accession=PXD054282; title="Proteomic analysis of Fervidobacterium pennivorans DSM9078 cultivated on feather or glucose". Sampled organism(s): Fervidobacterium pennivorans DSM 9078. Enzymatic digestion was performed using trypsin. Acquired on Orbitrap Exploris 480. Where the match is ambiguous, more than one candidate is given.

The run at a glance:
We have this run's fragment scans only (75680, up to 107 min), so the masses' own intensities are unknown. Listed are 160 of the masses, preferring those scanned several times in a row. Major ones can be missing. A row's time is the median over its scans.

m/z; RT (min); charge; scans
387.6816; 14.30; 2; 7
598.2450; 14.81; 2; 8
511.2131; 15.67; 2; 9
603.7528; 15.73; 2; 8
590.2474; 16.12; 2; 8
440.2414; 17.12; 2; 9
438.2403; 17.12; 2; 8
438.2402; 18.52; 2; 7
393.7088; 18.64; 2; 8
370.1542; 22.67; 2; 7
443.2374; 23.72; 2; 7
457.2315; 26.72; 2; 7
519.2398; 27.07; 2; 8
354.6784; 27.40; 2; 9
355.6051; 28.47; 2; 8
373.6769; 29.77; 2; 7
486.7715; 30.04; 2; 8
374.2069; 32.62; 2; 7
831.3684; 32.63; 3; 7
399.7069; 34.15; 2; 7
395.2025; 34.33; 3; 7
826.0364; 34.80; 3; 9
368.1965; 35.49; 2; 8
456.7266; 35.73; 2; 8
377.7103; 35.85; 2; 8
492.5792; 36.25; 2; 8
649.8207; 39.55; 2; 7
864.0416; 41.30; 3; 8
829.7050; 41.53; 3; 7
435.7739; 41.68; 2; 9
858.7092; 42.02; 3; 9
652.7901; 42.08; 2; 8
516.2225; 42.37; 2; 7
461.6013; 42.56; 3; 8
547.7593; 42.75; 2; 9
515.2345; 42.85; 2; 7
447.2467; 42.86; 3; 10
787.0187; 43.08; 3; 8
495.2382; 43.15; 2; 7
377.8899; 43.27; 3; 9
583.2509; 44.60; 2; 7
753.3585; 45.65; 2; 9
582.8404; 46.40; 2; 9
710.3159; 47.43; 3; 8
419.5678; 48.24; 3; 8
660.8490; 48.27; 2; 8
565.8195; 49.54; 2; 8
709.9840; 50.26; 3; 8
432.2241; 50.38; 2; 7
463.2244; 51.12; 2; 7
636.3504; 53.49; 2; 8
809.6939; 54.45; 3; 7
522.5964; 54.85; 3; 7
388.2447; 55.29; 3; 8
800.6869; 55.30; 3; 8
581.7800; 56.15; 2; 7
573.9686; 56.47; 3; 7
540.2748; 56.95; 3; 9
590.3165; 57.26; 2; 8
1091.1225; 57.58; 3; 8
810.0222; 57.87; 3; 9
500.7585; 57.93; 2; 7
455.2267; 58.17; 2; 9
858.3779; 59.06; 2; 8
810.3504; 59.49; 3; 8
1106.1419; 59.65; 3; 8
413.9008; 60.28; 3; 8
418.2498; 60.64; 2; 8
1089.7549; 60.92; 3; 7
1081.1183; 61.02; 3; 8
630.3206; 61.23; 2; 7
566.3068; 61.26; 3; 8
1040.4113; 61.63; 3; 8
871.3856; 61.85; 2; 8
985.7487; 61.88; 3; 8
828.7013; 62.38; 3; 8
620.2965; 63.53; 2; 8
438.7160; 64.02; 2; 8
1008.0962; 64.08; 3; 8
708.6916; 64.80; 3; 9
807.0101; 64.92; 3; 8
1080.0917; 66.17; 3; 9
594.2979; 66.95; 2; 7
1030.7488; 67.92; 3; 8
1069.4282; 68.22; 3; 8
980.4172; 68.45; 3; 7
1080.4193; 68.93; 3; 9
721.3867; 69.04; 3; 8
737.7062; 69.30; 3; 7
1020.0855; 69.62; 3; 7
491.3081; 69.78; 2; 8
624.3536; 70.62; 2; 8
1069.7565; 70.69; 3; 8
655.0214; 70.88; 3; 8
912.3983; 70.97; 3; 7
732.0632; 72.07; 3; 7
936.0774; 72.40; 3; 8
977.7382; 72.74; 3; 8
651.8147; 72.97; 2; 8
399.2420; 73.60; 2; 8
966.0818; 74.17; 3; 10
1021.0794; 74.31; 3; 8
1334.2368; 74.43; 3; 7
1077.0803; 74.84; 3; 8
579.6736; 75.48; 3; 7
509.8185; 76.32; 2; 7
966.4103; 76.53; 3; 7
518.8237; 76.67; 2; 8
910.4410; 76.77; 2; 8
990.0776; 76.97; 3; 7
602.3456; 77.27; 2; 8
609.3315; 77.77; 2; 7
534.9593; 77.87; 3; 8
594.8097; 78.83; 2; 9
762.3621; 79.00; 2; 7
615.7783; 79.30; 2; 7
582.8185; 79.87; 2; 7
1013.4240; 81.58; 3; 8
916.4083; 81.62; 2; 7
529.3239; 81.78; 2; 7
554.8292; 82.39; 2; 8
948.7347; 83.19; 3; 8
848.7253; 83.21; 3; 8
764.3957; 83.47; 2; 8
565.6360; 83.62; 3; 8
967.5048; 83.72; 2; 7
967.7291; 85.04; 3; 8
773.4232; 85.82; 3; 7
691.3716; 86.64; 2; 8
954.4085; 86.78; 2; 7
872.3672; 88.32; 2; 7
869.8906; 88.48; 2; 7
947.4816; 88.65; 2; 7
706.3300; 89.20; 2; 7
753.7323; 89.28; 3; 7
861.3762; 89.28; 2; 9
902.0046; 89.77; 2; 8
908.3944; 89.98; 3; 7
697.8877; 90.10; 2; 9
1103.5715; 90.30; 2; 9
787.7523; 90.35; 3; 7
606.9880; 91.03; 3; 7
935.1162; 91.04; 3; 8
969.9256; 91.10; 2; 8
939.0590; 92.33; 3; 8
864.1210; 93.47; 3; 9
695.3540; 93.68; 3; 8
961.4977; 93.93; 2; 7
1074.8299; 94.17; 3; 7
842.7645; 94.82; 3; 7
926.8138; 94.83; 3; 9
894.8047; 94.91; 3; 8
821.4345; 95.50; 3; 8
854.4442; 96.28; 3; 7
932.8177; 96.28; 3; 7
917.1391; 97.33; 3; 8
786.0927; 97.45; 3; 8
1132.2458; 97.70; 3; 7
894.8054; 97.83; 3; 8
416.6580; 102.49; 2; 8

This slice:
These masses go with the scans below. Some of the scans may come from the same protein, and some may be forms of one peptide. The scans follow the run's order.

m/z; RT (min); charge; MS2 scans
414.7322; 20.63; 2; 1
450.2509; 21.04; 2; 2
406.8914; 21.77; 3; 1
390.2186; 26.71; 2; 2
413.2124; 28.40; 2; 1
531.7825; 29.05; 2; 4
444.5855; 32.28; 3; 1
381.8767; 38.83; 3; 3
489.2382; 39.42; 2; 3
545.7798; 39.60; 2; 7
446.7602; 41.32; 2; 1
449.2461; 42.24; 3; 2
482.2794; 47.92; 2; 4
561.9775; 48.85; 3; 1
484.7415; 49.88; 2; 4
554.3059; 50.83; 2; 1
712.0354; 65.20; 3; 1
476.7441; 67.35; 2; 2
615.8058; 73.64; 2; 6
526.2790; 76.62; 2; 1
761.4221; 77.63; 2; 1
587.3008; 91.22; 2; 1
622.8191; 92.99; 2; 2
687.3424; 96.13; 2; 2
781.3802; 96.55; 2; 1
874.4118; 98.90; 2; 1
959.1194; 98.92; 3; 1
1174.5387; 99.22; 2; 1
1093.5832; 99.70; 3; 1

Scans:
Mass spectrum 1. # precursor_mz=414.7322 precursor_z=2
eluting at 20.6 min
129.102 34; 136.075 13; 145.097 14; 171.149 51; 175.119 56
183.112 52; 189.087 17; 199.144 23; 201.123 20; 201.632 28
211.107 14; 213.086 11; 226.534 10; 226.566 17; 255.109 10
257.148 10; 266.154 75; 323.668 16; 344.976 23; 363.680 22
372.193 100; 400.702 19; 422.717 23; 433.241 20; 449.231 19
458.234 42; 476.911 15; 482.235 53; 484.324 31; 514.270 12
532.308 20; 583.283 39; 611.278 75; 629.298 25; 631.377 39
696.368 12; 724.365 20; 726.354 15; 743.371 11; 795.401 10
Peaks accounted for: 175.119 is y1 +R; 484.324 is y4 +PLV; 189.087 is a2
Leading candidate: SEQPLVR [25%]
From: L-glutamate gamma-semialdehyde dehydrogenase (Ferpe_1995, H9UEV0), if the peptide is right

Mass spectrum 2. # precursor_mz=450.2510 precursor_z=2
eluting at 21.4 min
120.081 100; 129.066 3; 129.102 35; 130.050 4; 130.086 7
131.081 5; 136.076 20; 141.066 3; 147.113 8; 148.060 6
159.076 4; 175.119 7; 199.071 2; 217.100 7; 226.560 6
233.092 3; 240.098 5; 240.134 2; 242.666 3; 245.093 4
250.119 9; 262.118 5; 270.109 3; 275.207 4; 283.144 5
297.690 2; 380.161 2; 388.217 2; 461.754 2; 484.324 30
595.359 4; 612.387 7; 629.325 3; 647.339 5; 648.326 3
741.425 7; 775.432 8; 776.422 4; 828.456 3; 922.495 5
Peaks accounted for: 175.119 is y1 +R; 484.324 is y4 +PLV; 242.666 is y4^2+; 612.387 is y5 +Q; 741.425 is y6 +E; 828.456 is y7 +S; 159.076 is b2 +AS; 595.359 is y5-17; 141.066 is b2-18; 270.109 is b3-18; 131.081 is a2
Leading candidate: ASEQPLVR [99%]
From: L-glutamate gamma-semialdehyde dehydrogenase (Ferpe_1995, H9UEV0)

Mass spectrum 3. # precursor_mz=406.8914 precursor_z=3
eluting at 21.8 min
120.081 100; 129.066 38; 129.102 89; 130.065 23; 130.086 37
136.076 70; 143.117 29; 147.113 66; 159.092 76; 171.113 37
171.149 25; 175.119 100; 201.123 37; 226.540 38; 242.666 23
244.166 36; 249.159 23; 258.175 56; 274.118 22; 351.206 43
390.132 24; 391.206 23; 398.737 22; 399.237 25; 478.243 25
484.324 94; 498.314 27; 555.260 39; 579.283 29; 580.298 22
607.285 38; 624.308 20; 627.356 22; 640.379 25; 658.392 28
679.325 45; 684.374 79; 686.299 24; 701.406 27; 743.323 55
Against scan 2, the neutral mass is about 319.16 Da heavier. Recurring here: that scan's y1, y4 and y4^2+. Moved by the same mass: that scan's b2 to 478.243 (b4 here).
Peaks accounted for: 175.119 is y1 +R; 484.324 is y4 +PLV; 242.666 is y4^2+; 391.206 is b3 +RYA; 478.243 is b4 +S; 607.285 is b5 +E; 136.076 is Imm-Y
Leading candidate: RYASEQPLVR [98%]
From: L-glutamate gamma-semialdehyde dehydrogenase (Ferpe_1995, H9UEV0)

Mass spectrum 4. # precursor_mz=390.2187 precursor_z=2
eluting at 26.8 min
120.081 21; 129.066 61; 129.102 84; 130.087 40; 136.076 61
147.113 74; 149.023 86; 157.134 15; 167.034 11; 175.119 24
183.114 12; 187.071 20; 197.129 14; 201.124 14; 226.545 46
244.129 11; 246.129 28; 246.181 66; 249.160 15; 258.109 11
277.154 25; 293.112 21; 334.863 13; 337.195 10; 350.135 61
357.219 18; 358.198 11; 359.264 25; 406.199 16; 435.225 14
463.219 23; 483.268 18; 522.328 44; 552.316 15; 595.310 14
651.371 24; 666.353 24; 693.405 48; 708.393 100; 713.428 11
Peaks accounted for: 147.113 is y1 +K; 246.181 is y2 +V; 359.264 is y3 +L; 522.328 is y4 +Y; 651.371 is y5 +E; 708.393 is y6 +G; 129.066 is b2 +AG; 258.109 is b3 +E; 129.102 is y1-18; 130.087 is y1-17; 187.071 is internal GE; 249.160 is internal YL-28; 277.154 is internal YL; 293.112 is internal EY; 350.135 is internal GEY; 406.199 is internal EYL; 463.219 is internal GEYL; 136.076 is Imm-Y
Leading candidate: AGEYLVK [99%]
From: L-glutamate gamma-semialdehyde dehydrogenase (Ferpe_1995, H9UEV0)

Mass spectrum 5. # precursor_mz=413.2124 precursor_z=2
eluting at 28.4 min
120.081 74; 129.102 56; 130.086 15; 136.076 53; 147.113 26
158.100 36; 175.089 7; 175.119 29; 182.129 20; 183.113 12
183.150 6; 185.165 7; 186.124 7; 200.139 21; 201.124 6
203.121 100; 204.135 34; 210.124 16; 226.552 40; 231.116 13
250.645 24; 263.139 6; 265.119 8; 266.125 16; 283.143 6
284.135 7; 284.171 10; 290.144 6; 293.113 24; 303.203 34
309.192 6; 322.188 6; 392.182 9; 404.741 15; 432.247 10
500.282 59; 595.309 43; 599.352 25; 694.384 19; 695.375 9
Peaks accounted for: 147.113 is y1 +K; 204.135 is y2 +G; 303.203 is y3 +V; 432.247 is y4 +E; 595.309 is y5 +Y; 694.384 is y6 +V; 231.116 is b2 +MV; 129.102 is y1-18; 130.086 is y1-17; 186.124 is y2-18; 203.121 is a2; 392.182 is internal VYE; 136.076 is Imm-Y
Leading candidate: MVYEVGK [99%]
From: L-glutamate gamma-semialdehyde dehydrogenase (Ferpe_1995, H9UEV0)

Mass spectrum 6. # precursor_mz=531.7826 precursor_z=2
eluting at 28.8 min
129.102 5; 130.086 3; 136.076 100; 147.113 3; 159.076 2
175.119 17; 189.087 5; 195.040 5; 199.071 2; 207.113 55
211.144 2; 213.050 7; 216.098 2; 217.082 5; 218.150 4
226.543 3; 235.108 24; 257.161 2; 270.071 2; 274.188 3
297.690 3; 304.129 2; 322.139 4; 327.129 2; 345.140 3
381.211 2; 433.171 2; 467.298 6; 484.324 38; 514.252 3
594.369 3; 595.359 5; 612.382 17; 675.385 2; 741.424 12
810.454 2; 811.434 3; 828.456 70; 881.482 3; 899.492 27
Relative to scan 3, this peptide measures about 156.10 Da lighter. Recurring here: that scan's y1 and y4. Moved by the same mass: that scan's b3 to 235.108 (b2 here), b4 to 322.139 (b3 here).
Peaks accounted for: 175.119 is y1 +R; 274.188 is y2 +V; 484.324 is y4 +PL; 612.382 is y5 +Q; 741.424 is y6 +E; 828.456 is y7 +S; 899.492 is y8 +A; 235.108 is b2 +YA; 322.139 is b3 +S; 257.161 is y2-17; 467.298 is y4-17; 595.359 is y5-17; 811.434 is y7-17; 881.482 is y8-18; 304.129 is b3-18; 433.171 is b4-18; 207.113 is a2; 159.076 is internal AS; 189.087 is internal SE-28; 199.071 is internal SE-18; 211.144 is internal PL; 217.082 is internal SE; 327.129 is internal SEQ-18; 345.140 is internal SEQ; 136.076 is Imm-Y
Leading candidate: YASEQPLVR [99%]
From: L-glutamate gamma-semialdehyde dehydrogenase (Ferpe_1995, H9UEV0)

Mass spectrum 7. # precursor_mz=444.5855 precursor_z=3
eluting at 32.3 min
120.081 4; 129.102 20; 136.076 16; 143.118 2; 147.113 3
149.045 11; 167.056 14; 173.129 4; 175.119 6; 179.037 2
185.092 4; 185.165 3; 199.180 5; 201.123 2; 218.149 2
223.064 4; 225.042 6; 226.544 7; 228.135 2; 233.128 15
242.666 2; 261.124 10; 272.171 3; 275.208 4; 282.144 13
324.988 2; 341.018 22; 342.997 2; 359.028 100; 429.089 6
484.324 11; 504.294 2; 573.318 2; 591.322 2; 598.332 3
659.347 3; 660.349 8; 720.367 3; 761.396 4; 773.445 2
Compared with scan 3, this peptide measures about 113.08 Da heavier. The peaks in common include scan 3's y1, y4 and y4^2+. Shifted by that mass: that scan's b3 to 504.294 (b4 here), b4 to 591.322 (b5 here), b5 to 720.367 (b6 here).
Peaks accounted for: 175.119 is y1 +R; 484.324 is y4 +PLV; 242.666 is y4^2+; 504.294 is b4; 591.322 is b5 +S; 720.367 is b6 +E; 573.318 is b5-18; 136.076 is Imm-Y
Leading candidate: LRYASEQPLVR [80%]
From: L-glutamate gamma-semialdehyde dehydrogenase (Ferpe_1995, H9UEV0), if the peptide is right

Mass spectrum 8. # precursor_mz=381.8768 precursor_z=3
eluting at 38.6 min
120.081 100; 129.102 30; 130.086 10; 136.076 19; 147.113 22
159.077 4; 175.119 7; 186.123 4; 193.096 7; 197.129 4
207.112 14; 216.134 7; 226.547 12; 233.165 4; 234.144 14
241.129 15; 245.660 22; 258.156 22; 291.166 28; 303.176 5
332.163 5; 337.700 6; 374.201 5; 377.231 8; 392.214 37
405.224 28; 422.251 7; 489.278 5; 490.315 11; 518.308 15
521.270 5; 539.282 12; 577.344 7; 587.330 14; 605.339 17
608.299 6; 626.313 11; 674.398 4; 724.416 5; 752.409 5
Peaks accounted for: 147.113 is y1 +K; 234.144 is y2 +S; 291.166 is y3 +G; 392.214 is y4 +T; 539.282 is y5 +F; 626.313 is y6 +S; 258.156 is b2 +TR; 405.224 is b3 +F; 518.308 is b4 +I; 605.339 is b5 +S; 303.176 is b5^2+; 752.409 is b6 +F; 129.102 is y1-18; 130.086 is y1-17; 216.134 is y2-18; 374.201 is y4-18; 521.270 is y5-18; 608.299 is y6-18; 241.129 is b2-17; 587.330 is b5-18; 377.231 is a3; 490.315 is a4; 577.344 is a5; 724.416 is a6; 159.077 is internal TG; 120.081 is Imm-F
Leading candidate: TRFISFTGSK [99%]
From: L-glutamate gamma-semialdehyde dehydrogenase (Ferpe_1995, H9UEV0)

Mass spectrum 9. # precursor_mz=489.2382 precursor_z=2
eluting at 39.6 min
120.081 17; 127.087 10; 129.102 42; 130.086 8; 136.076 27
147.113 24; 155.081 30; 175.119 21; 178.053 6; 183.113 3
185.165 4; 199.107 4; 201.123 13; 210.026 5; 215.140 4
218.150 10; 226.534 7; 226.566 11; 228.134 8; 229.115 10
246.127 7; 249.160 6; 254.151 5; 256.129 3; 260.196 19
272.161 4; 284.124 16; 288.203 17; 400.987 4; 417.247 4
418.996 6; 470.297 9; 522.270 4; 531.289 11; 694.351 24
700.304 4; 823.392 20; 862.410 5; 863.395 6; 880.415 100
Peaks accounted for: 175.119 is y1 +R; 288.203 is y2 +L; 417.247 is y3 +E; 531.289 is y4 +N; 694.351 is y5 +Y; 823.392 is y6 +E; 880.415 is y7 +G; 155.081 is b2 +PG; 284.124 is b3 +E; 862.410 is y7-18; 863.395 is y7-17; 127.087 is a2; 256.129 is a3; 136.076 is Imm-Y
Leading candidate: PGEYNELR [99%]
From: L-glutamate gamma-semialdehyde dehydrogenase (Ferpe_1995, H9UEV0)

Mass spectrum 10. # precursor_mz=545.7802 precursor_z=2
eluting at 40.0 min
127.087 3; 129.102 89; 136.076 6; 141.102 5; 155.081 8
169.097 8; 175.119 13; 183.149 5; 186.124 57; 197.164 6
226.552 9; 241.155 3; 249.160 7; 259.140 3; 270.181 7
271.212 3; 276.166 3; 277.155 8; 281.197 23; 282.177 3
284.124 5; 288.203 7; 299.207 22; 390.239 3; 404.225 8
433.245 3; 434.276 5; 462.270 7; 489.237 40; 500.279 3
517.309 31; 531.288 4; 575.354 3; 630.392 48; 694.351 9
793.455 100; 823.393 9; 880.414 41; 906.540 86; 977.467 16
Compared with scan 9, the neutral mass is about 113.08 Da heavier. Shared peaks include scan 9's y1, y2, y4, y5, y6 and y7.
Peaks accounted for: 175.119 is y1 +R; 288.203 is y2 +L; 531.288 is y4 +NE; 694.351 is y5 +Y; 823.393 is y6 +E; 880.414 is y7 +G; 977.467 is y8 +P; 489.237 is y8^2+; 183.149 is a2; 284.124 is internal PGE; 136.076 is Imm-Y
Leading candidate: IPGEYNELR [99%]
From: L-glutamate gamma-semialdehyde dehydrogenase (Ferpe_1995, H9UEV0)

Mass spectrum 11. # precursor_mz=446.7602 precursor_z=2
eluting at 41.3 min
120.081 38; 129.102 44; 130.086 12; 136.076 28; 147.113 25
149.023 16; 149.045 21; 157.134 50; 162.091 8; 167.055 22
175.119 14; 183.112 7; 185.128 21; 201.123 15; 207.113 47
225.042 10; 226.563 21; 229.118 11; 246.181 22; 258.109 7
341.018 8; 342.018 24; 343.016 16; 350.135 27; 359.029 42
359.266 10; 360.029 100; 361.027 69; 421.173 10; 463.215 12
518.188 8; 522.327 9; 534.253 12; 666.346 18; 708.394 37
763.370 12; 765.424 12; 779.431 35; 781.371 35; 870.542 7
Compared with scan 4, the neutral mass is about 113.08 Da heavier. Recurring here: scan 4's y1, y2, y3, y4 and y6.
Peaks accounted for: 147.113 is y1 +K; 246.181 is y2 +V; 359.266 is y3 +L; 522.327 is y4 +Y; 708.394 is y6 +GE; 779.431 is y7 +A; 185.128 is b2 +LA; 534.253 is b5 +GEY; 129.102 is y1-18; 130.086 is y1-17; 157.134 is a2; 258.109 is internal AGE; 350.135 is internal GEY; 421.173 is internal AGEY; 463.215 is internal GEYL; 136.076 is Imm-Y
Leading candidate: LAGEYLVK [99%]
From: L-glutamate gamma-semialdehyde dehydrogenase (Ferpe_1995, H9UEV0)

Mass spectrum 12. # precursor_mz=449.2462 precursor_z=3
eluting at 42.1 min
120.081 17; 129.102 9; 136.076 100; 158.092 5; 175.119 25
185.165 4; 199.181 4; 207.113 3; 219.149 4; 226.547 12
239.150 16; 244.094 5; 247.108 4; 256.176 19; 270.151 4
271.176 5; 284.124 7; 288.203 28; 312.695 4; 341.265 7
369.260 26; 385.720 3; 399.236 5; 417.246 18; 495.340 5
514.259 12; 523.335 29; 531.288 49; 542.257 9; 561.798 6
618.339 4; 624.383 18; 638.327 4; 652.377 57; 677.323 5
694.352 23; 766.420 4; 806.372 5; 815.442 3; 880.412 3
Relative to scan 10, this peptide measures about 255.17 Da heavier. Shared peaks include scan 10's y1, y2, y4, y5 and y7.
Peaks accounted for: 175.119 is y1 +R; 288.203 is y2 +L; 417.246 is y3 +E; 531.288 is y4 +N; 694.352 is y5 +Y; 880.412 is y7 +GE; 256.176 is b2 +VR; 369.260 is b3 +I; 523.335 is b5 +PG; 652.377 is b6 +E; 815.442 is b7 +Y; 158.092 is y1-17; 271.176 is y2-17; 399.236 is y3-18; 514.259 is y4-17; 677.323 is y5-17; 806.372 is y6-17; 239.150 is b2-17; 120.081 is b2-17^2+; 341.265 is a3; 495.340 is a5; 624.383 is a6; 244.094 is internal NE; 284.124 is internal PGE; 136.076 is Imm-Y
Leading candidate: VRIPGEYNELR [99%]
From: L-glutamate gamma-semialdehyde dehydrogenase (Ferpe_1995, H9UEV0)

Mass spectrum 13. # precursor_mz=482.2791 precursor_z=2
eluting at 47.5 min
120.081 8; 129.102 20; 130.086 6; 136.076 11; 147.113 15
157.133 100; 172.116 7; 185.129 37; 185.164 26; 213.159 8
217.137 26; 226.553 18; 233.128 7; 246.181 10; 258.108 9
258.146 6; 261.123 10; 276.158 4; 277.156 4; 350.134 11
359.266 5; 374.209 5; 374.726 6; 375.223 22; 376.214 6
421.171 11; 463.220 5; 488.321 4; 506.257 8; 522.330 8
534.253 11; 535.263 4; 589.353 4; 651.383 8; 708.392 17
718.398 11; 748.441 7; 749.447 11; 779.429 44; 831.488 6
Against scan 11, the neutral mass is about 71.04 Da heavier. Shared peaks include that scan's y1, y2, y3, y4, y6 and y7.
Peaks accounted for: 147.113 is y1 +K; 246.181 is y2 +V; 359.266 is y3 +L; 522.330 is y4 +Y; 708.392 is y6 +GE; 779.429 is y7 +A; 185.129 is b2 +AL; 129.102 is y1-18; 130.086 is y1-17; 157.133 is a2; 185.164 is internal LV-28; 213.159 is internal LV; 258.108 is internal AGE; 277.156 is internal YL; 350.134 is internal GEY; 421.171 is internal AGEY; 463.220 is internal GEYL; 136.076 is Imm-Y
Leading candidate: ALAGEYLVK [99%]
From: L-glutamate gamma-semialdehyde dehydrogenase (Ferpe_1995, H9UEV0)

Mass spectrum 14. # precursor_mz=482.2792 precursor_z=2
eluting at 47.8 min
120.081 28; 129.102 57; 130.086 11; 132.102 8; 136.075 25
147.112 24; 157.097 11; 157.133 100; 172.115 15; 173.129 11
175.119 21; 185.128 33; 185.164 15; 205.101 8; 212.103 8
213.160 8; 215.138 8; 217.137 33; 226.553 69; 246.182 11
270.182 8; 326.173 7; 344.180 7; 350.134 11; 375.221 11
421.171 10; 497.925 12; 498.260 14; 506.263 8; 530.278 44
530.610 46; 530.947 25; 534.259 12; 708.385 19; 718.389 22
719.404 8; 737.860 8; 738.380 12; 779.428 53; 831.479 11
The same precursor as scan 13 and at about the same time. Shared peaks include scan 13's b2, y1, y2, y6 and y7.
Peaks accounted for: 147.112 is y1 +K; 246.182 is y2 +V; 708.385 is y6; 779.428 is y7 +A; 185.128 is b2 +AL; 718.389 is b7; 129.102 is y1-18; 130.086 is y1-17; 157.133 is a2; 350.134 is internal GEY; 421.171 is internal AGEY; 136.075 is Imm-Y
Leading candidate: ALAGEYLVK [95%]
From: L-glutamate gamma-semialdehyde dehydrogenase (Ferpe_1995, H9UEV0)

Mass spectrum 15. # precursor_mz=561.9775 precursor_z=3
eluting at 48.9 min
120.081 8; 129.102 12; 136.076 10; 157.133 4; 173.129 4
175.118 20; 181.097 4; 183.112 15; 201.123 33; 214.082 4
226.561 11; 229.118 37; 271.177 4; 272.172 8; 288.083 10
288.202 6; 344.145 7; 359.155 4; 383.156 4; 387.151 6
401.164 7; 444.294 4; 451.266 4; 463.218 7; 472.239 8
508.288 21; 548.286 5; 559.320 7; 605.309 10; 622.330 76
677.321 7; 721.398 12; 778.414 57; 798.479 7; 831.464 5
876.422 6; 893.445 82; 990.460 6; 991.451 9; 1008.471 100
Peaks accounted for: 175.118 is y1 +R; 288.202 is y2 +L; 444.294 is y4 +VG; 559.320 is y5 +D; 831.464 is y8 +GSK; 271.177 is y2-17; 893.445 is b8-17; 120.081 is Imm-F
Leading candidate: TRFISFTGSKDVGLR [90%]
From: L-glutamate gamma-semialdehyde dehydrogenase (Ferpe_1995, H9UEV0)

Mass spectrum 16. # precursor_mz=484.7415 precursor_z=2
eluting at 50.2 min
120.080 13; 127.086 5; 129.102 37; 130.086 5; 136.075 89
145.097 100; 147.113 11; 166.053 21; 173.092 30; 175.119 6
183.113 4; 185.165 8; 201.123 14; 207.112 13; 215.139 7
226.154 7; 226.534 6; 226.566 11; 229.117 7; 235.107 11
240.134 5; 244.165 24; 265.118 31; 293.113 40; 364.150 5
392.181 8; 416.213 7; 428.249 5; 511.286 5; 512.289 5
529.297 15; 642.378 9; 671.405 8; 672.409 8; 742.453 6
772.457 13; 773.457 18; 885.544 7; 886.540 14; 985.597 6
Peaks accounted for: 166.053 is y1 +M[+15.9949]; 265.118 is y2 +V; 201.123 is y2-64; 120.080 is Imm-F
Leading candidate: KLEFDAVM[+15.9949] [40%]
From: L-glutamate gamma-semialdehyde dehydrogenase (Ferpe_1995, H9UEV0), if the peptide is right

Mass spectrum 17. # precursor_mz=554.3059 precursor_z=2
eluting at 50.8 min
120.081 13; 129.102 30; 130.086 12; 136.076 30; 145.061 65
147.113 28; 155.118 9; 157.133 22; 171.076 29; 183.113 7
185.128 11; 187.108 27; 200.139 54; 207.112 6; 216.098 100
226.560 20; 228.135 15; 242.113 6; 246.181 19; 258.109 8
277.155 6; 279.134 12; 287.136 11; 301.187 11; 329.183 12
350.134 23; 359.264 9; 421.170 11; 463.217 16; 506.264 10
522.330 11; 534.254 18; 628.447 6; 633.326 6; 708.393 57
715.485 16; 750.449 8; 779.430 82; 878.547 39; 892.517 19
Against scan 14, the neutral mass is about 144.05 Da heavier. The peaks in common include that scan's y1, y2, y6 and y7. Moved by the same mass: that scan's b2 to 329.183 (b4 here).
Peaks accounted for: 147.113 is y1 +K; 246.181 is y2 +V; 359.264 is y3 +L; 522.330 is y4 +Y; 708.393 is y6 +GE; 779.430 is y7 +A; 892.517 is y8 +L; 145.061 is b2 +SG; 216.098 is b3 +A; 329.183 is b4 +L; 129.102 is y1-18; 130.086 is y1-17; 301.187 is a4; 157.133 is internal AL-28; 185.128 is internal AL; 258.109 is internal AGE; 277.155 is internal YL; 350.134 is internal GEY; 421.170 is internal AGEY; 463.217 is internal GEYL; 136.076 is Imm-Y
Leading candidate: SGALAGEYLVK [99%]
From: L-glutamate gamma-semialdehyde dehydrogenase (Ferpe_1995, H9UEV0)

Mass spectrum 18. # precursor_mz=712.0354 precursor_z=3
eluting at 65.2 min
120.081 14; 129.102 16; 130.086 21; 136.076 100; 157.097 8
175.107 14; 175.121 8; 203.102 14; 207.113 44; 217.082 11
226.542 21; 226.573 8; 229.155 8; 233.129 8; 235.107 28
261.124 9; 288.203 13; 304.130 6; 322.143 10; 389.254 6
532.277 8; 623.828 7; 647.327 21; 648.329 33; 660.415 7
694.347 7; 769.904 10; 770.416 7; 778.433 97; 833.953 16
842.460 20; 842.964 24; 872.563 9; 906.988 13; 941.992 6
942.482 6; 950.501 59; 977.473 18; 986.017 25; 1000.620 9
Relative to scan 12, this peptide measures about 788.37 Da heavier. Recurring here: that scan's y1, y2 and y5.
Peaks accounted for: 175.121 is y1 +R; 288.203 is y2 +L; 694.347 is y5 +YNE; 977.473 is y8 +PGE; 623.828 is y10^2+ +RI; 778.433 is y13^2+ +PLV; 842.460 is y14^2+ +Q; 906.988 is y15^2+ +E; 950.501 is y16^2+ +S; 986.017 is y17^2+ +A; 235.107 is b2 +YA; 322.143 is b3 +S; 833.953 is y14-17^2+; 941.992 is y16-17^2+; 304.130 is b3-18; 207.113 is a2; 217.082 is internal SE; 136.076 is Imm-Y; 842.964 is y14^2+ M+1
Leading candidate: YASEQPLVRIPGEYNELR [99%]
From: L-glutamate gamma-semialdehyde dehydrogenase (Ferpe_1995, H9UEV0)

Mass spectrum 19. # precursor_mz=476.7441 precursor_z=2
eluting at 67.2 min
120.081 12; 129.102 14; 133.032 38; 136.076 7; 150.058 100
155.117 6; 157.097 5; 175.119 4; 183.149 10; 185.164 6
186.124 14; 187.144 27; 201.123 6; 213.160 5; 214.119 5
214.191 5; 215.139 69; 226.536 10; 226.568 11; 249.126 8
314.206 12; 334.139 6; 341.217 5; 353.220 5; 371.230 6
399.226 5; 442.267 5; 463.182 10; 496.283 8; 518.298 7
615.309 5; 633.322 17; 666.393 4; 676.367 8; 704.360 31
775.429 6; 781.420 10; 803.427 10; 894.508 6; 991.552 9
Peaks accounted for: 150.058 is y1 +M; 249.126 is y2 +V; 371.230 is b3 +KLE; 518.298 is b4 +F; 633.322 is b5 +D; 704.360 is b6 +A; 803.427 is b7 +V; 353.220 is b3-18; 615.309 is b5-18; 214.191 is a2; 676.367 is a6; 775.429 is a7; 334.139 is internal FDA; 463.182 is internal EFDA; 120.081 is Imm-F
Leading candidate: KLEFDAVM [99%]
From: L-glutamate gamma-semialdehyde dehydrogenase (Ferpe_1995, H9UEV0)

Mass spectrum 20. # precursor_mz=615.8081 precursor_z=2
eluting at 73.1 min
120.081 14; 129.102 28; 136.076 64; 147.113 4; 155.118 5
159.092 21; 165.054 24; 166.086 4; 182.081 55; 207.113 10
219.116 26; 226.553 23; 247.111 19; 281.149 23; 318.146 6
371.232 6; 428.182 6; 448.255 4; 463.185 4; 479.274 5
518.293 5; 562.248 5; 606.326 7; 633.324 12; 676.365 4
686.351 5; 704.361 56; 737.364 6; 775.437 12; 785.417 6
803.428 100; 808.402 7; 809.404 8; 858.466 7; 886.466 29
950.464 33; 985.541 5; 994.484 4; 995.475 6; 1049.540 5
Relative to scan 19, this peptide measures about 278.13 Da heavier. Shared peaks include scan 19's b3, b4, b5, b6 and b7. Moved by the same mass: that scan's y1 to 428.182 (y3 here).
Peaks accounted for: 182.081 is y1 +Y; 281.149 is y2 +V; 428.182 is y3 +M[+15.9949]; 371.232 is b3 +KLE; 518.293 is b4 +F; 633.324 is b5 +D; 704.361 is b6 +A; 803.428 is b7 +V; 950.464 is b8 +M[+15.9949]; 1049.540 is b9 +V; 686.351 is b6-18; 785.417 is b7-18; 886.466 is b8-64; 676.365 is a6; 775.437 is a7; 219.116 is internal VM[+15.9949]-28; 247.111 is internal VM[+15.9949]; 318.146 is internal AVM[+15.9949]; 463.185 is internal EFDA; 120.081 is Imm-F; 136.076 is Imm-Y
Leading candidate: KLEFDAVM[+15.9949]VY [99%]
From: L-glutamate gamma-semialdehyde dehydrogenase (Ferpe_1995, H9UEV0)

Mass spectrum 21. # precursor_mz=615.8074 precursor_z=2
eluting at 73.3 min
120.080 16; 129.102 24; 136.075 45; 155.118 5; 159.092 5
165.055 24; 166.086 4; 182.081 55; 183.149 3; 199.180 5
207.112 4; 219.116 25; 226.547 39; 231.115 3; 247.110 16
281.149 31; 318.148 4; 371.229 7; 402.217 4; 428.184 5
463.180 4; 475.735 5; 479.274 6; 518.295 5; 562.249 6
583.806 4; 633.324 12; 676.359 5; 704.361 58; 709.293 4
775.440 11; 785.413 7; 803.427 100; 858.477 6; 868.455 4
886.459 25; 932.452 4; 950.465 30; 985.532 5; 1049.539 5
Same precursor as scan 20 and at about the same time. The peaks in common include that scan's b5, b6, b7, b8, b9, y1, y2 and y3.
Peaks accounted for: 182.081 is y1 +Y; 281.149 is y2 +V; 428.184 is y3 +M[+15.9949]; 371.229 is b3 +KLE; 518.295 is b4 +F; 633.324 is b5 +D; 704.361 is b6 +A; 803.427 is b7 +V; 402.217 is b7^2+; 950.465 is b8 +M[+15.9949]; 475.735 is b8^2+; 1049.539 is b9 +V; 785.413 is b7-18; 932.452 is b8-18; 985.532 is b9-64; 775.440 is a7; 583.806 is p-64^2+; 219.116 is internal VM[+15.9949]-28; 247.110 is internal VM[+15.9949]; 318.148 is internal AVM[+15.9949]; 463.180 is internal EFDA; 120.080 is Imm-F; 136.075 is Imm-Y
Leading candidate: KLEFDAVM[+15.9949]VY [99%]
From: L-glutamate gamma-semialdehyde dehydrogenase (Ferpe_1995, H9UEV0)

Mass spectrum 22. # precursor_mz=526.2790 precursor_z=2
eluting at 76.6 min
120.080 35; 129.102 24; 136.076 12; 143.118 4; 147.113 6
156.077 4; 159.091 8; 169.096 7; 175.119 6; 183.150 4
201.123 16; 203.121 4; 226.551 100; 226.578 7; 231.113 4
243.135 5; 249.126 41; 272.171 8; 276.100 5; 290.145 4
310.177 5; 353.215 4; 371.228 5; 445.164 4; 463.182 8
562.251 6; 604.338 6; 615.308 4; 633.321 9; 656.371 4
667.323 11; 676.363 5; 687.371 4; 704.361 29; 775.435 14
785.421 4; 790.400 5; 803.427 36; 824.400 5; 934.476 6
Compared with scan 19, this peptide measures about 99.07 Da heavier. Recurring here: that scan's b3, b5, b6 and b7. Shifted by that mass: scan 19's y1 to 249.126 (y2 here).
Peaks accounted for: 249.126 is y2 +MV; 371.228 is b3 +KLE; 633.321 is b5 +FD; 704.361 is b6 +A; 803.427 is b7 +V; 934.476 is b8 +M; 231.113 is y2-18; 353.215 is b3-18; 615.308 is b5-18; 785.421 is b7-18; 676.363 is a6; 775.435 is a7; 463.182 is internal EFDA; 120.080 is Imm-F
Leading candidate: KLEFDAVMV [99%]
From: L-glutamate gamma-semialdehyde dehydrogenase (Ferpe_1995, H9UEV0)

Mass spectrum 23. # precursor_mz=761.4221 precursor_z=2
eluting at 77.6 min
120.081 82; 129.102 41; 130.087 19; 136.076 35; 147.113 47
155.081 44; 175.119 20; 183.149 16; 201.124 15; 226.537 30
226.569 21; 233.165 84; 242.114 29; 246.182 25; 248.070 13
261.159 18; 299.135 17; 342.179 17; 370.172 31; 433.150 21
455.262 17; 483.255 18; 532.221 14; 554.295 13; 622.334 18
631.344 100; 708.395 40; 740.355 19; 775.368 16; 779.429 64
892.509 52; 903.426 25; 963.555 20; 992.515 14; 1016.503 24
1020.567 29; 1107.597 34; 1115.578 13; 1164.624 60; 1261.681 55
Compared with scan 17, this peptide measures about 414.23 Da heavier. The peaks in common include scan 17's y1, y2, y6, y7 and y8.
Peaks accounted for: 147.113 is y1 +K; 246.182 is y2 +V; 708.395 is y6; 779.429 is y7 +A; 892.509 is y8 +L; 963.555 is y9 +A; 1020.567 is y10 +G; 1107.597 is y11 +S; 554.295 is y11^2+; 1164.624 is y12 +G; 1261.681 is y13 +P; 631.344 is y13^2+; 261.159 is b2 +FL; 129.102 is y1-18; 130.087 is y1-17; 622.334 is y13-18^2+; 233.165 is a2; 155.081 is internal PG; 242.114 is internal PGS; 299.135 is internal PGSG; 370.172 is internal PGSGA; 483.255 is internal PGSGAL; 120.081 is Imm-F; 136.076 is Imm-Y
Leading candidate: FLPGSGALAGEYLVK [99%]
From: L-glutamate gamma-semialdehyde dehydrogenase (Ferpe_1995, H9UEV0)

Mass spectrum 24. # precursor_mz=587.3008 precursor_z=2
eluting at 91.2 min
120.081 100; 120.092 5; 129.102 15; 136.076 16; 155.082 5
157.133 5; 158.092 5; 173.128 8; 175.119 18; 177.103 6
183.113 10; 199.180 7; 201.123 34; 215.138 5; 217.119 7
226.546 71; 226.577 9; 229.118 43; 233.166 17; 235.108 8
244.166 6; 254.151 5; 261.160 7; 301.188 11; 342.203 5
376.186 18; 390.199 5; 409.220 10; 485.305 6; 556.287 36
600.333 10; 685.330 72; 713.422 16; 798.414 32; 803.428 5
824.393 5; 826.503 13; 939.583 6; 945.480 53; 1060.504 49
Peaks accounted for: 175.119 is y1 +R; 409.220 is y3 +YA; 556.287 is y4 +F; 685.330 is y5 +E; 798.414 is y6 +L; 945.480 is y7 +F; 1060.504 is y8 +D; 229.118 is b2 +ID; 376.186 is b3 +F; 158.092 is y1-17; 201.123 is a2; 233.166 is internal FL-28; 235.108 is internal YA; 261.160 is internal FL; 390.199 is internal FLE; 120.081 is Imm-F; 136.076 is Imm-Y
Leading candidate: IDFLEFYAR [99%]
From: L-glutamate gamma-semialdehyde dehydrogenase (Ferpe_1995, H9UEV0)

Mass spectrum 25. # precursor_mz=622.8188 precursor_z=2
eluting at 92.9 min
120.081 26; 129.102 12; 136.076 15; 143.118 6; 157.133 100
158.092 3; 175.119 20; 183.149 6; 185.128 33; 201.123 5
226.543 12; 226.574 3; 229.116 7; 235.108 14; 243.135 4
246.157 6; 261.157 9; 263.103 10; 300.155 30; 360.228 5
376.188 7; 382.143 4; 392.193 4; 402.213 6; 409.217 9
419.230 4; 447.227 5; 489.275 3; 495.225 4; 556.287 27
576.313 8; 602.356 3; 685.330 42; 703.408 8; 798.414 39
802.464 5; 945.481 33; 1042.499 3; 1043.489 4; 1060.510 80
Compared with scan 24, the neutral mass is about 71.04 Da heavier. The peaks in common include that scan's y1, y3, y4, y5, y6, y7 and y8. Shifted by that mass: scan 24's b2 to 300.155 (b3 here), b3 to 447.227 (b4 here).
Peaks accounted for: 175.119 is y1 +R; 246.157 is y2 +A; 409.217 is y3 +Y; 556.287 is y4 +F; 685.330 is y5 +E; 798.414 is y6 +L; 945.481 is y7 +F; 1060.510 is y8 +D; 185.128 is b2 +AI; 300.155 is b3 +D; 447.227 is b4 +F; 158.092 is y1-17; 392.193 is y3-17; 1042.499 is y8-18; 1043.489 is y8-17; 157.133 is a2; 419.230 is a4; 201.123 is internal ID-28; 229.116 is internal ID; 235.108 is internal YA; 243.135 is internal LE; 263.103 is internal DF; 376.188 is internal IDF; 120.081 is Imm-F; 136.076 is Imm-Y
Leading candidate: AIDFLEFYAR [99%]
From: L-glutamate gamma-semialdehyde dehydrogenase (Ferpe_1995, H9UEV0)

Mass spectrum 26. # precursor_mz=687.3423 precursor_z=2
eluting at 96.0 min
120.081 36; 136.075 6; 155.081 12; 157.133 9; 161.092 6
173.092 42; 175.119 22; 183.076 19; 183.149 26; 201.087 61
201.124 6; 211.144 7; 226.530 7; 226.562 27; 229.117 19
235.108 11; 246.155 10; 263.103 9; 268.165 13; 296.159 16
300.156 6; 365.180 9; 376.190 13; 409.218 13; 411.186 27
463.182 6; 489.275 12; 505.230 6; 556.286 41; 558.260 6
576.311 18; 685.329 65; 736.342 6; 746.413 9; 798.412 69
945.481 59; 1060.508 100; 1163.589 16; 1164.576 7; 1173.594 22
Against scan 25, this peptide measures about 129.05 Da heavier. The peaks in common include scan 25's y1, y2, y3, y4, y5, y6, y7 and y8.
Peaks accounted for: 175.119 is y1 +R; 246.155 is y2 +A; 409.218 is y3 +Y; 556.286 is y4 +F; 685.329 is y5 +E; 798.412 is y6 +L; 945.481 is y7 +F; 1060.508 is y8 +D; 1173.594 is y9 +I; 201.087 is b2 +EA; 183.076 is b2-18; 296.159 is b3-18; 411.186 is b4-18; 558.260 is b5-18; 173.092 is a2; 201.124 is internal ID-28; 229.117 is internal ID; 235.108 is internal YA; 263.103 is internal DF; 300.156 is internal AID; 505.230 is internal DFLE; 120.081 is Imm-F; 136.075 is Imm-Y
Leading candidate: EAIDFLEFYAR [99%]
From: L-glutamate gamma-semialdehyde dehydrogenase (Ferpe_1995, H9UEV0)

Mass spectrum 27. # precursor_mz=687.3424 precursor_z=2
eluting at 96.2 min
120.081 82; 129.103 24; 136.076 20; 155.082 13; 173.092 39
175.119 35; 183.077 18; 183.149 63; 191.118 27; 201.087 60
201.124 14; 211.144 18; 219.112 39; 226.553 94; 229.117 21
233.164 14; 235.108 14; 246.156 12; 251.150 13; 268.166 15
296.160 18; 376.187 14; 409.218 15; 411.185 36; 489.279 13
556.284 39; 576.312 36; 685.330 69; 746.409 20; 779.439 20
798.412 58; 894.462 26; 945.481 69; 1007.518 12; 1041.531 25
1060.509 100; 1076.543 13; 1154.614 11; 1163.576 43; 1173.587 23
The same precursor as scan 26 and at about the same time. Recurring here: that scan's y2, y3, y4, y5, y6, y7, y8 and y9.
Peaks accounted for: 175.119 is y1 +R; 246.156 is y2 +A; 409.218 is y3 +Y; 556.284 is y4 +F; 685.330 is y5 +E; 798.412 is y6 +L; 945.481 is y7 +F; 1060.509 is y8 +D; 1173.587 is y9 +I; 201.087 is b2 +EA; 183.077 is b2-18; 296.160 is b3-18; 411.185 is b4-18; 173.092 is a2; 201.124 is internal ID-28; 229.117 is internal ID; 235.108 is internal YA; 376.187 is internal IDF; 120.081 is Imm-F; 136.076 is Imm-Y
Leading candidate: EAIDFLEFYAR [99%]
From: L-glutamate gamma-semialdehyde dehydrogenase (Ferpe_1995, H9UEV0)

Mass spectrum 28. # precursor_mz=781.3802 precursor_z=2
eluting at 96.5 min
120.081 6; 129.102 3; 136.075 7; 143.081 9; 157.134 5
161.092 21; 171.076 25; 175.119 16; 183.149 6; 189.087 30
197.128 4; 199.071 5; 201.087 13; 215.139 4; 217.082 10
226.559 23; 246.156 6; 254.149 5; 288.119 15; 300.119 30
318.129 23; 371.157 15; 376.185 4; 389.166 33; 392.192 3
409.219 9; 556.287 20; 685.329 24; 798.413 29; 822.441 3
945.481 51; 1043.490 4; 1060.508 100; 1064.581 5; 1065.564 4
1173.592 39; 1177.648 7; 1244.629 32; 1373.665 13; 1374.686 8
Relative to scan 27, this peptide measures about 188.08 Da heavier. Shared peaks include scan 27's y2, y3, y4, y5, y6, y7, y8 and y9. Moved by the same mass: that scan's b2 to 389.166 (b4 here).
Peaks accounted for: 175.119 is y1 +R; 246.156 is y2 +A; 409.219 is y3 +Y; 556.287 is y4 +F; 685.329 is y5 +E; 798.413 is y6 +L; 945.481 is y7 +F; 1060.508 is y8 +D; 1173.592 is y9 +I; 1244.629 is y10 +A; 1373.665 is y11 +E; 189.087 is b2 +TS; 318.129 is b3 +E; 389.166 is b4 +A; 392.192 is y3-17; 1043.490 is y8-17; 171.076 is b2-18; 300.119 is b3-18; 371.157 is b4-18; 161.092 is a2; 199.071 is internal SE-18; 201.087 is internal EA; 217.082 is internal SE; 288.119 is internal SEA; 376.185 is internal IDF; 120.081 is Imm-F; 136.075 is Imm-Y
Leading candidate: TSEAIDFLEFYAR [99%]
From: L-glutamate gamma-semialdehyde dehydrogenase (Ferpe_1995, H9UEV0)

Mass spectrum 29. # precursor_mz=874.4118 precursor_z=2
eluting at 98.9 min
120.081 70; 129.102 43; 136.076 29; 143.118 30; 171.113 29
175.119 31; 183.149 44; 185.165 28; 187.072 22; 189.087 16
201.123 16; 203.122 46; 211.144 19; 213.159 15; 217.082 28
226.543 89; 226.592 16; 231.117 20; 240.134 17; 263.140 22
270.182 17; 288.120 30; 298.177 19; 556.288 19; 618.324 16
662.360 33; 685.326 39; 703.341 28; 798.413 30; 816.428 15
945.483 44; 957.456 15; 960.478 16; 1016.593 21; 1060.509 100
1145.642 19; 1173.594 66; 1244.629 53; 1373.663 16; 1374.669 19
Compared with scan 28, this peptide measures about 186.06 Da heavier. The peaks in common include scan 28's y4, y5, y6, y7, y8, y9, y10 and y11.
Peaks accounted for: 175.119 is y1 +R; 556.288 is y4 +FYA; 685.326 is y5 +E; 798.413 is y6 +L; 945.483 is y7 +F; 1060.509 is y8 +D; 1173.594 is y9 +I; 1244.629 is y10 +A; 1373.663 is y11 +E; 187.072 is b2 +AD; 288.120 is b3 +T; 189.087 is internal TS; 217.082 is internal DT; 120.081 is Imm-F; 136.076 is Imm-Y; 1374.669 is y11 M+1
Leading candidate: ADTSEAIDFLEFYAR [99%]
From: L-glutamate gamma-semialdehyde dehydrogenase (Ferpe_1995, H9UEV0)

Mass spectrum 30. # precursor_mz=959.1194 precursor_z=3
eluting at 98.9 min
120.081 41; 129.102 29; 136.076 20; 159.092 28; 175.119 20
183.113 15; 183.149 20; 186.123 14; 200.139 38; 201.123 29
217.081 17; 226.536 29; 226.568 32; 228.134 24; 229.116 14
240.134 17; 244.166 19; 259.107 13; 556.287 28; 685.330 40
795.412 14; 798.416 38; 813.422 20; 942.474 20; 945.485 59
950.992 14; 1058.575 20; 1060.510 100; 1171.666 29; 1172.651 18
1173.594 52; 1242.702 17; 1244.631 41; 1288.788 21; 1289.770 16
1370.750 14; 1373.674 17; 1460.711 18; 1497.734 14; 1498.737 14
Compared with scan 29, the neutral mass is about 1127.53 Da heavier. Shared peaks include scan 29's y4, y5, y6, y7, y8, y9, y10 and y11.
Peaks accounted for: 175.119 is y1 +R; 556.287 is y4 +FYA; 685.330 is y5 +E; 798.416 is y6 +L; 945.485 is y7 +F; 1060.510 is y8 +D; 1173.594 is y9 +I; 1244.631 is y10 +A; 1373.674 is y11 +E; 1460.711 is y12 +S; 229.116 is b2 +EV; 813.422 is b7; 942.474 is b8 +E; 795.412 is b7-18; 201.123 is a2; 186.123 is internal GK; 217.081 is internal DT; 120.081 is Imm-F; 136.076 is Imm-Y; 159.092 is Imm-W
Leading candidate: EVGKNWVEADADTSEAIDFLEFYAR [99%]
From: L-glutamate gamma-semialdehyde dehydrogenase (Ferpe_1995, H9UEV0)

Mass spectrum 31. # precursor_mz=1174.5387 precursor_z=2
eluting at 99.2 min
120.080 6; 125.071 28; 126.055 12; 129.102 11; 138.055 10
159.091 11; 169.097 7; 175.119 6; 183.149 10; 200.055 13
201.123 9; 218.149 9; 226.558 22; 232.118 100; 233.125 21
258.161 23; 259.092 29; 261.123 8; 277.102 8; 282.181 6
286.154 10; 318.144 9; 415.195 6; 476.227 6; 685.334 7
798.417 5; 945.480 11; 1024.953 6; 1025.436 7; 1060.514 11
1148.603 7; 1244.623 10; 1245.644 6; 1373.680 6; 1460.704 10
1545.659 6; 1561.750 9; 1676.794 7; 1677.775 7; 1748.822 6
Against scan 30, the neutral mass is about 527.27 Da lighter. The peaks in common include that scan's y1, y5, y6, y7, y8, y10, y11 and y12. Moved by the same mass: scan 30's b7 to 286.154 (b2 here), b8 to 415.195 (b3 here).
Peaks accounted for: 175.119 is y1 +R; 685.334 is y5; 798.417 is y6 +L; 945.480 is y7 +F; 1060.514 is y8 +D; 1244.623 is y10 +AI; 1373.680 is y11 +E; 1460.704 is y12 +S; 1561.750 is y13 +T; 1676.794 is y14 +D; 286.154 is b2 +WV; 415.195 is b3 +E; 258.161 is a2; 120.080 is Imm-F; 159.091 is Imm-W
Leading candidate: WVEADADTSEAIDFLEFYAR [99%]
From: L-glutamate gamma-semialdehyde dehydrogenase (Ferpe_1995, H9UEV0)

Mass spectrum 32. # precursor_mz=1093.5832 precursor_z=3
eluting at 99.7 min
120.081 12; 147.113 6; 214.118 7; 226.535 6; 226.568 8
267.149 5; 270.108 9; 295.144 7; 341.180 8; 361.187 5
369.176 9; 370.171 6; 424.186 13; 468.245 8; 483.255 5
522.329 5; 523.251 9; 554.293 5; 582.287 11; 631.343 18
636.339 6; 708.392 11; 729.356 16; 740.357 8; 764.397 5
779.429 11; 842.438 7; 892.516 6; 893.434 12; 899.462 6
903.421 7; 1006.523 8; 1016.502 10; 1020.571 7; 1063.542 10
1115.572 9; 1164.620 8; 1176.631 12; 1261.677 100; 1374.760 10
Compared with scan 23, the neutral mass is about 1756.90 Da heavier. Shared peaks include that scan's y1, y6, y7, y8, y10, y12, y13 and y13^2+.
Peaks accounted for: 147.113 is y1 +K; 522.329 is y4 +YLV; 708.392 is y6 +GE; 779.429 is y7 +A; 892.516 is y8 +L; 1020.571 is y10 +GA; 1164.620 is y12 +GS; 1261.677 is y13 +P; 631.343 is y13^2+; 1374.760 is y14 +L; 295.144 is b2 +FF; 424.186 is b3 +E; 523.251 is b4 +V; 636.339 is b5 +L; 764.397 is b6 +Q; 893.434 is b7 +E; 1006.523 is b8 +I; 1063.542 is b9 +G; 1176.631 is b10 +L; 267.149 is a2; 214.118 is internal VN; 270.108 is internal PDG; 361.187 is internal VNF; 369.176 is internal PDGV; 370.171 is internal PGSGA; 468.245 is internal PDGVV; 483.255 is internal PGSGAL; 582.287 is internal PDGVVN; 120.081 is Imm-F
Leading candidate: FFEVLQEIGLPDGVVNFLPGSGALAGEYLVK [99%]
From: L-glutamate gamma-semialdehyde dehydrogenase (Ferpe_1995, H9UEV0)

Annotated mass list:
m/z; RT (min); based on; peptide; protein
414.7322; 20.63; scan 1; SEQPLVR (only a guess); L-glutamate gamma-semialdehyde dehydrogenase (H9UEV0), if the peptide is right
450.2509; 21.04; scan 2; ASEQPLVR; L-glutamate gamma-semialdehyde dehydrogenase (H9UEV0)
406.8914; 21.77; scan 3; RYASEQPLVR; L-glutamate gamma-semialdehyde dehydrogenase (H9UEV0)
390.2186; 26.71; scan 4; AGEYLVK; L-glutamate gamma-semialdehyde dehydrogenase (H9UEV0)
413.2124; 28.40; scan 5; MVYEVGK; L-glutamate gamma-semialdehyde dehydrogenase (H9UEV0)
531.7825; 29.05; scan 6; YASEQPLVR; L-glutamate gamma-semialdehyde dehydrogenase (H9UEV0)
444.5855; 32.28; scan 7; LRYASEQPLVR (uncertain); L-glutamate gamma-semialdehyde dehydrogenase (H9UEV0), if the peptide is right
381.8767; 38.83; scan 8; TRFISFTGSK; L-glutamate gamma-semialdehyde dehydrogenase (H9UEV0)
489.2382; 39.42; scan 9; PGEYNELR; L-glutamate gamma-semialdehyde dehydrogenase (H9UEV0)
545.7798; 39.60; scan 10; IPGEYNELR; L-glutamate gamma-semialdehyde dehydrogenase (H9UEV0)
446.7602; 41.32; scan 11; LAGEYLVK; L-glutamate gamma-semialdehyde dehydrogenase (H9UEV0)
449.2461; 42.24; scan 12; VRIPGEYNELR; L-glutamate gamma-semialdehyde dehydrogenase (H9UEV0)
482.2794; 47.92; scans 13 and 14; ALAGEYLVK; L-glutamate gamma-semialdehyde dehydrogenase (H9UEV0)
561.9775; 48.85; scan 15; TRFISFTGSKDVGLR; L-glutamate gamma-semialdehyde dehydrogenase (H9UEV0)
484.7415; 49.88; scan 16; KLEFDAVM[+15.9949] (only a guess); L-glutamate gamma-semialdehyde dehydrogenase (H9UEV0), if the peptide is right
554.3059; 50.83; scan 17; SGALAGEYLVK; L-glutamate gamma-semialdehyde dehydrogenase (H9UEV0)
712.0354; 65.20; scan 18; YASEQPLVRIPGEYNELR; L-glutamate gamma-semialdehyde dehydrogenase (H9UEV0)
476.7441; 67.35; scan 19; KLEFDAVM; L-glutamate gamma-semialdehyde dehydrogenase (H9UEV0)
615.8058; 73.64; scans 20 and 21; KLEFDAVM[+15.9949]VY; L-glutamate gamma-semialdehyde dehydrogenase (H9UEV0)
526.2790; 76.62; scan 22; KLEFDAVMV; L-glutamate gamma-semialdehyde dehydrogenase (H9UEV0)
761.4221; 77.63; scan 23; FLPGSGALAGEYLVK; L-glutamate gamma-semialdehyde dehydrogenase (H9UEV0)
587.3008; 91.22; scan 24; IDFLEFYAR; L-glutamate gamma-semialdehyde dehydrogenase (H9UEV0)
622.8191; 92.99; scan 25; AIDFLEFYAR; L-glutamate gamma-semialdehyde dehydrogenase (H9UEV0)
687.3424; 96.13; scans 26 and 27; EAIDFLEFYAR; L-glutamate gamma-semialdehyde dehydrogenase (H9UEV0)
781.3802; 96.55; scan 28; TSEAIDFLEFYAR; L-glutamate gamma-semialdehyde dehydrogenase (H9UEV0)
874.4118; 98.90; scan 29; ADTSEAIDFLEFYAR; L-glutamate gamma-semialdehyde dehydrogenase (H9UEV0)
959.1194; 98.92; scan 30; EVGKNWVEADADTSEAIDFLEFYAR; L-glutamate gamma-semialdehyde dehydrogenase (H9UEV0)
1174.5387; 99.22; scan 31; WVEADADTSEAIDFLEFYAR; L-glutamate gamma-semialdehyde dehydrogenase (H9UEV0)
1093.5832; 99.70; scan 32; FFEVLQEIGLPDGVVNFLPGSGALAGEYLVK; L-glutamate gamma-semialdehyde dehydrogenase (H9UEV0)

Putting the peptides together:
- Scans 2, 3, 4, 5, 6, 8, 9, 10, 11, 12, 13, 14, 15, 17, 18, 19, 20, 21, 22, 23, 24, 25, 26, 27, 28, 29, 30, 31 and 32: 26 peptides of L-glutamate gamma-semialdehyde dehydrogenase (Ferpe_1995, H9UEV0). These scans cover residues 120-154, 158-176, 225-255 and 259-273 of its 524 residues. Scans 1, 7 and 16 may belong here too.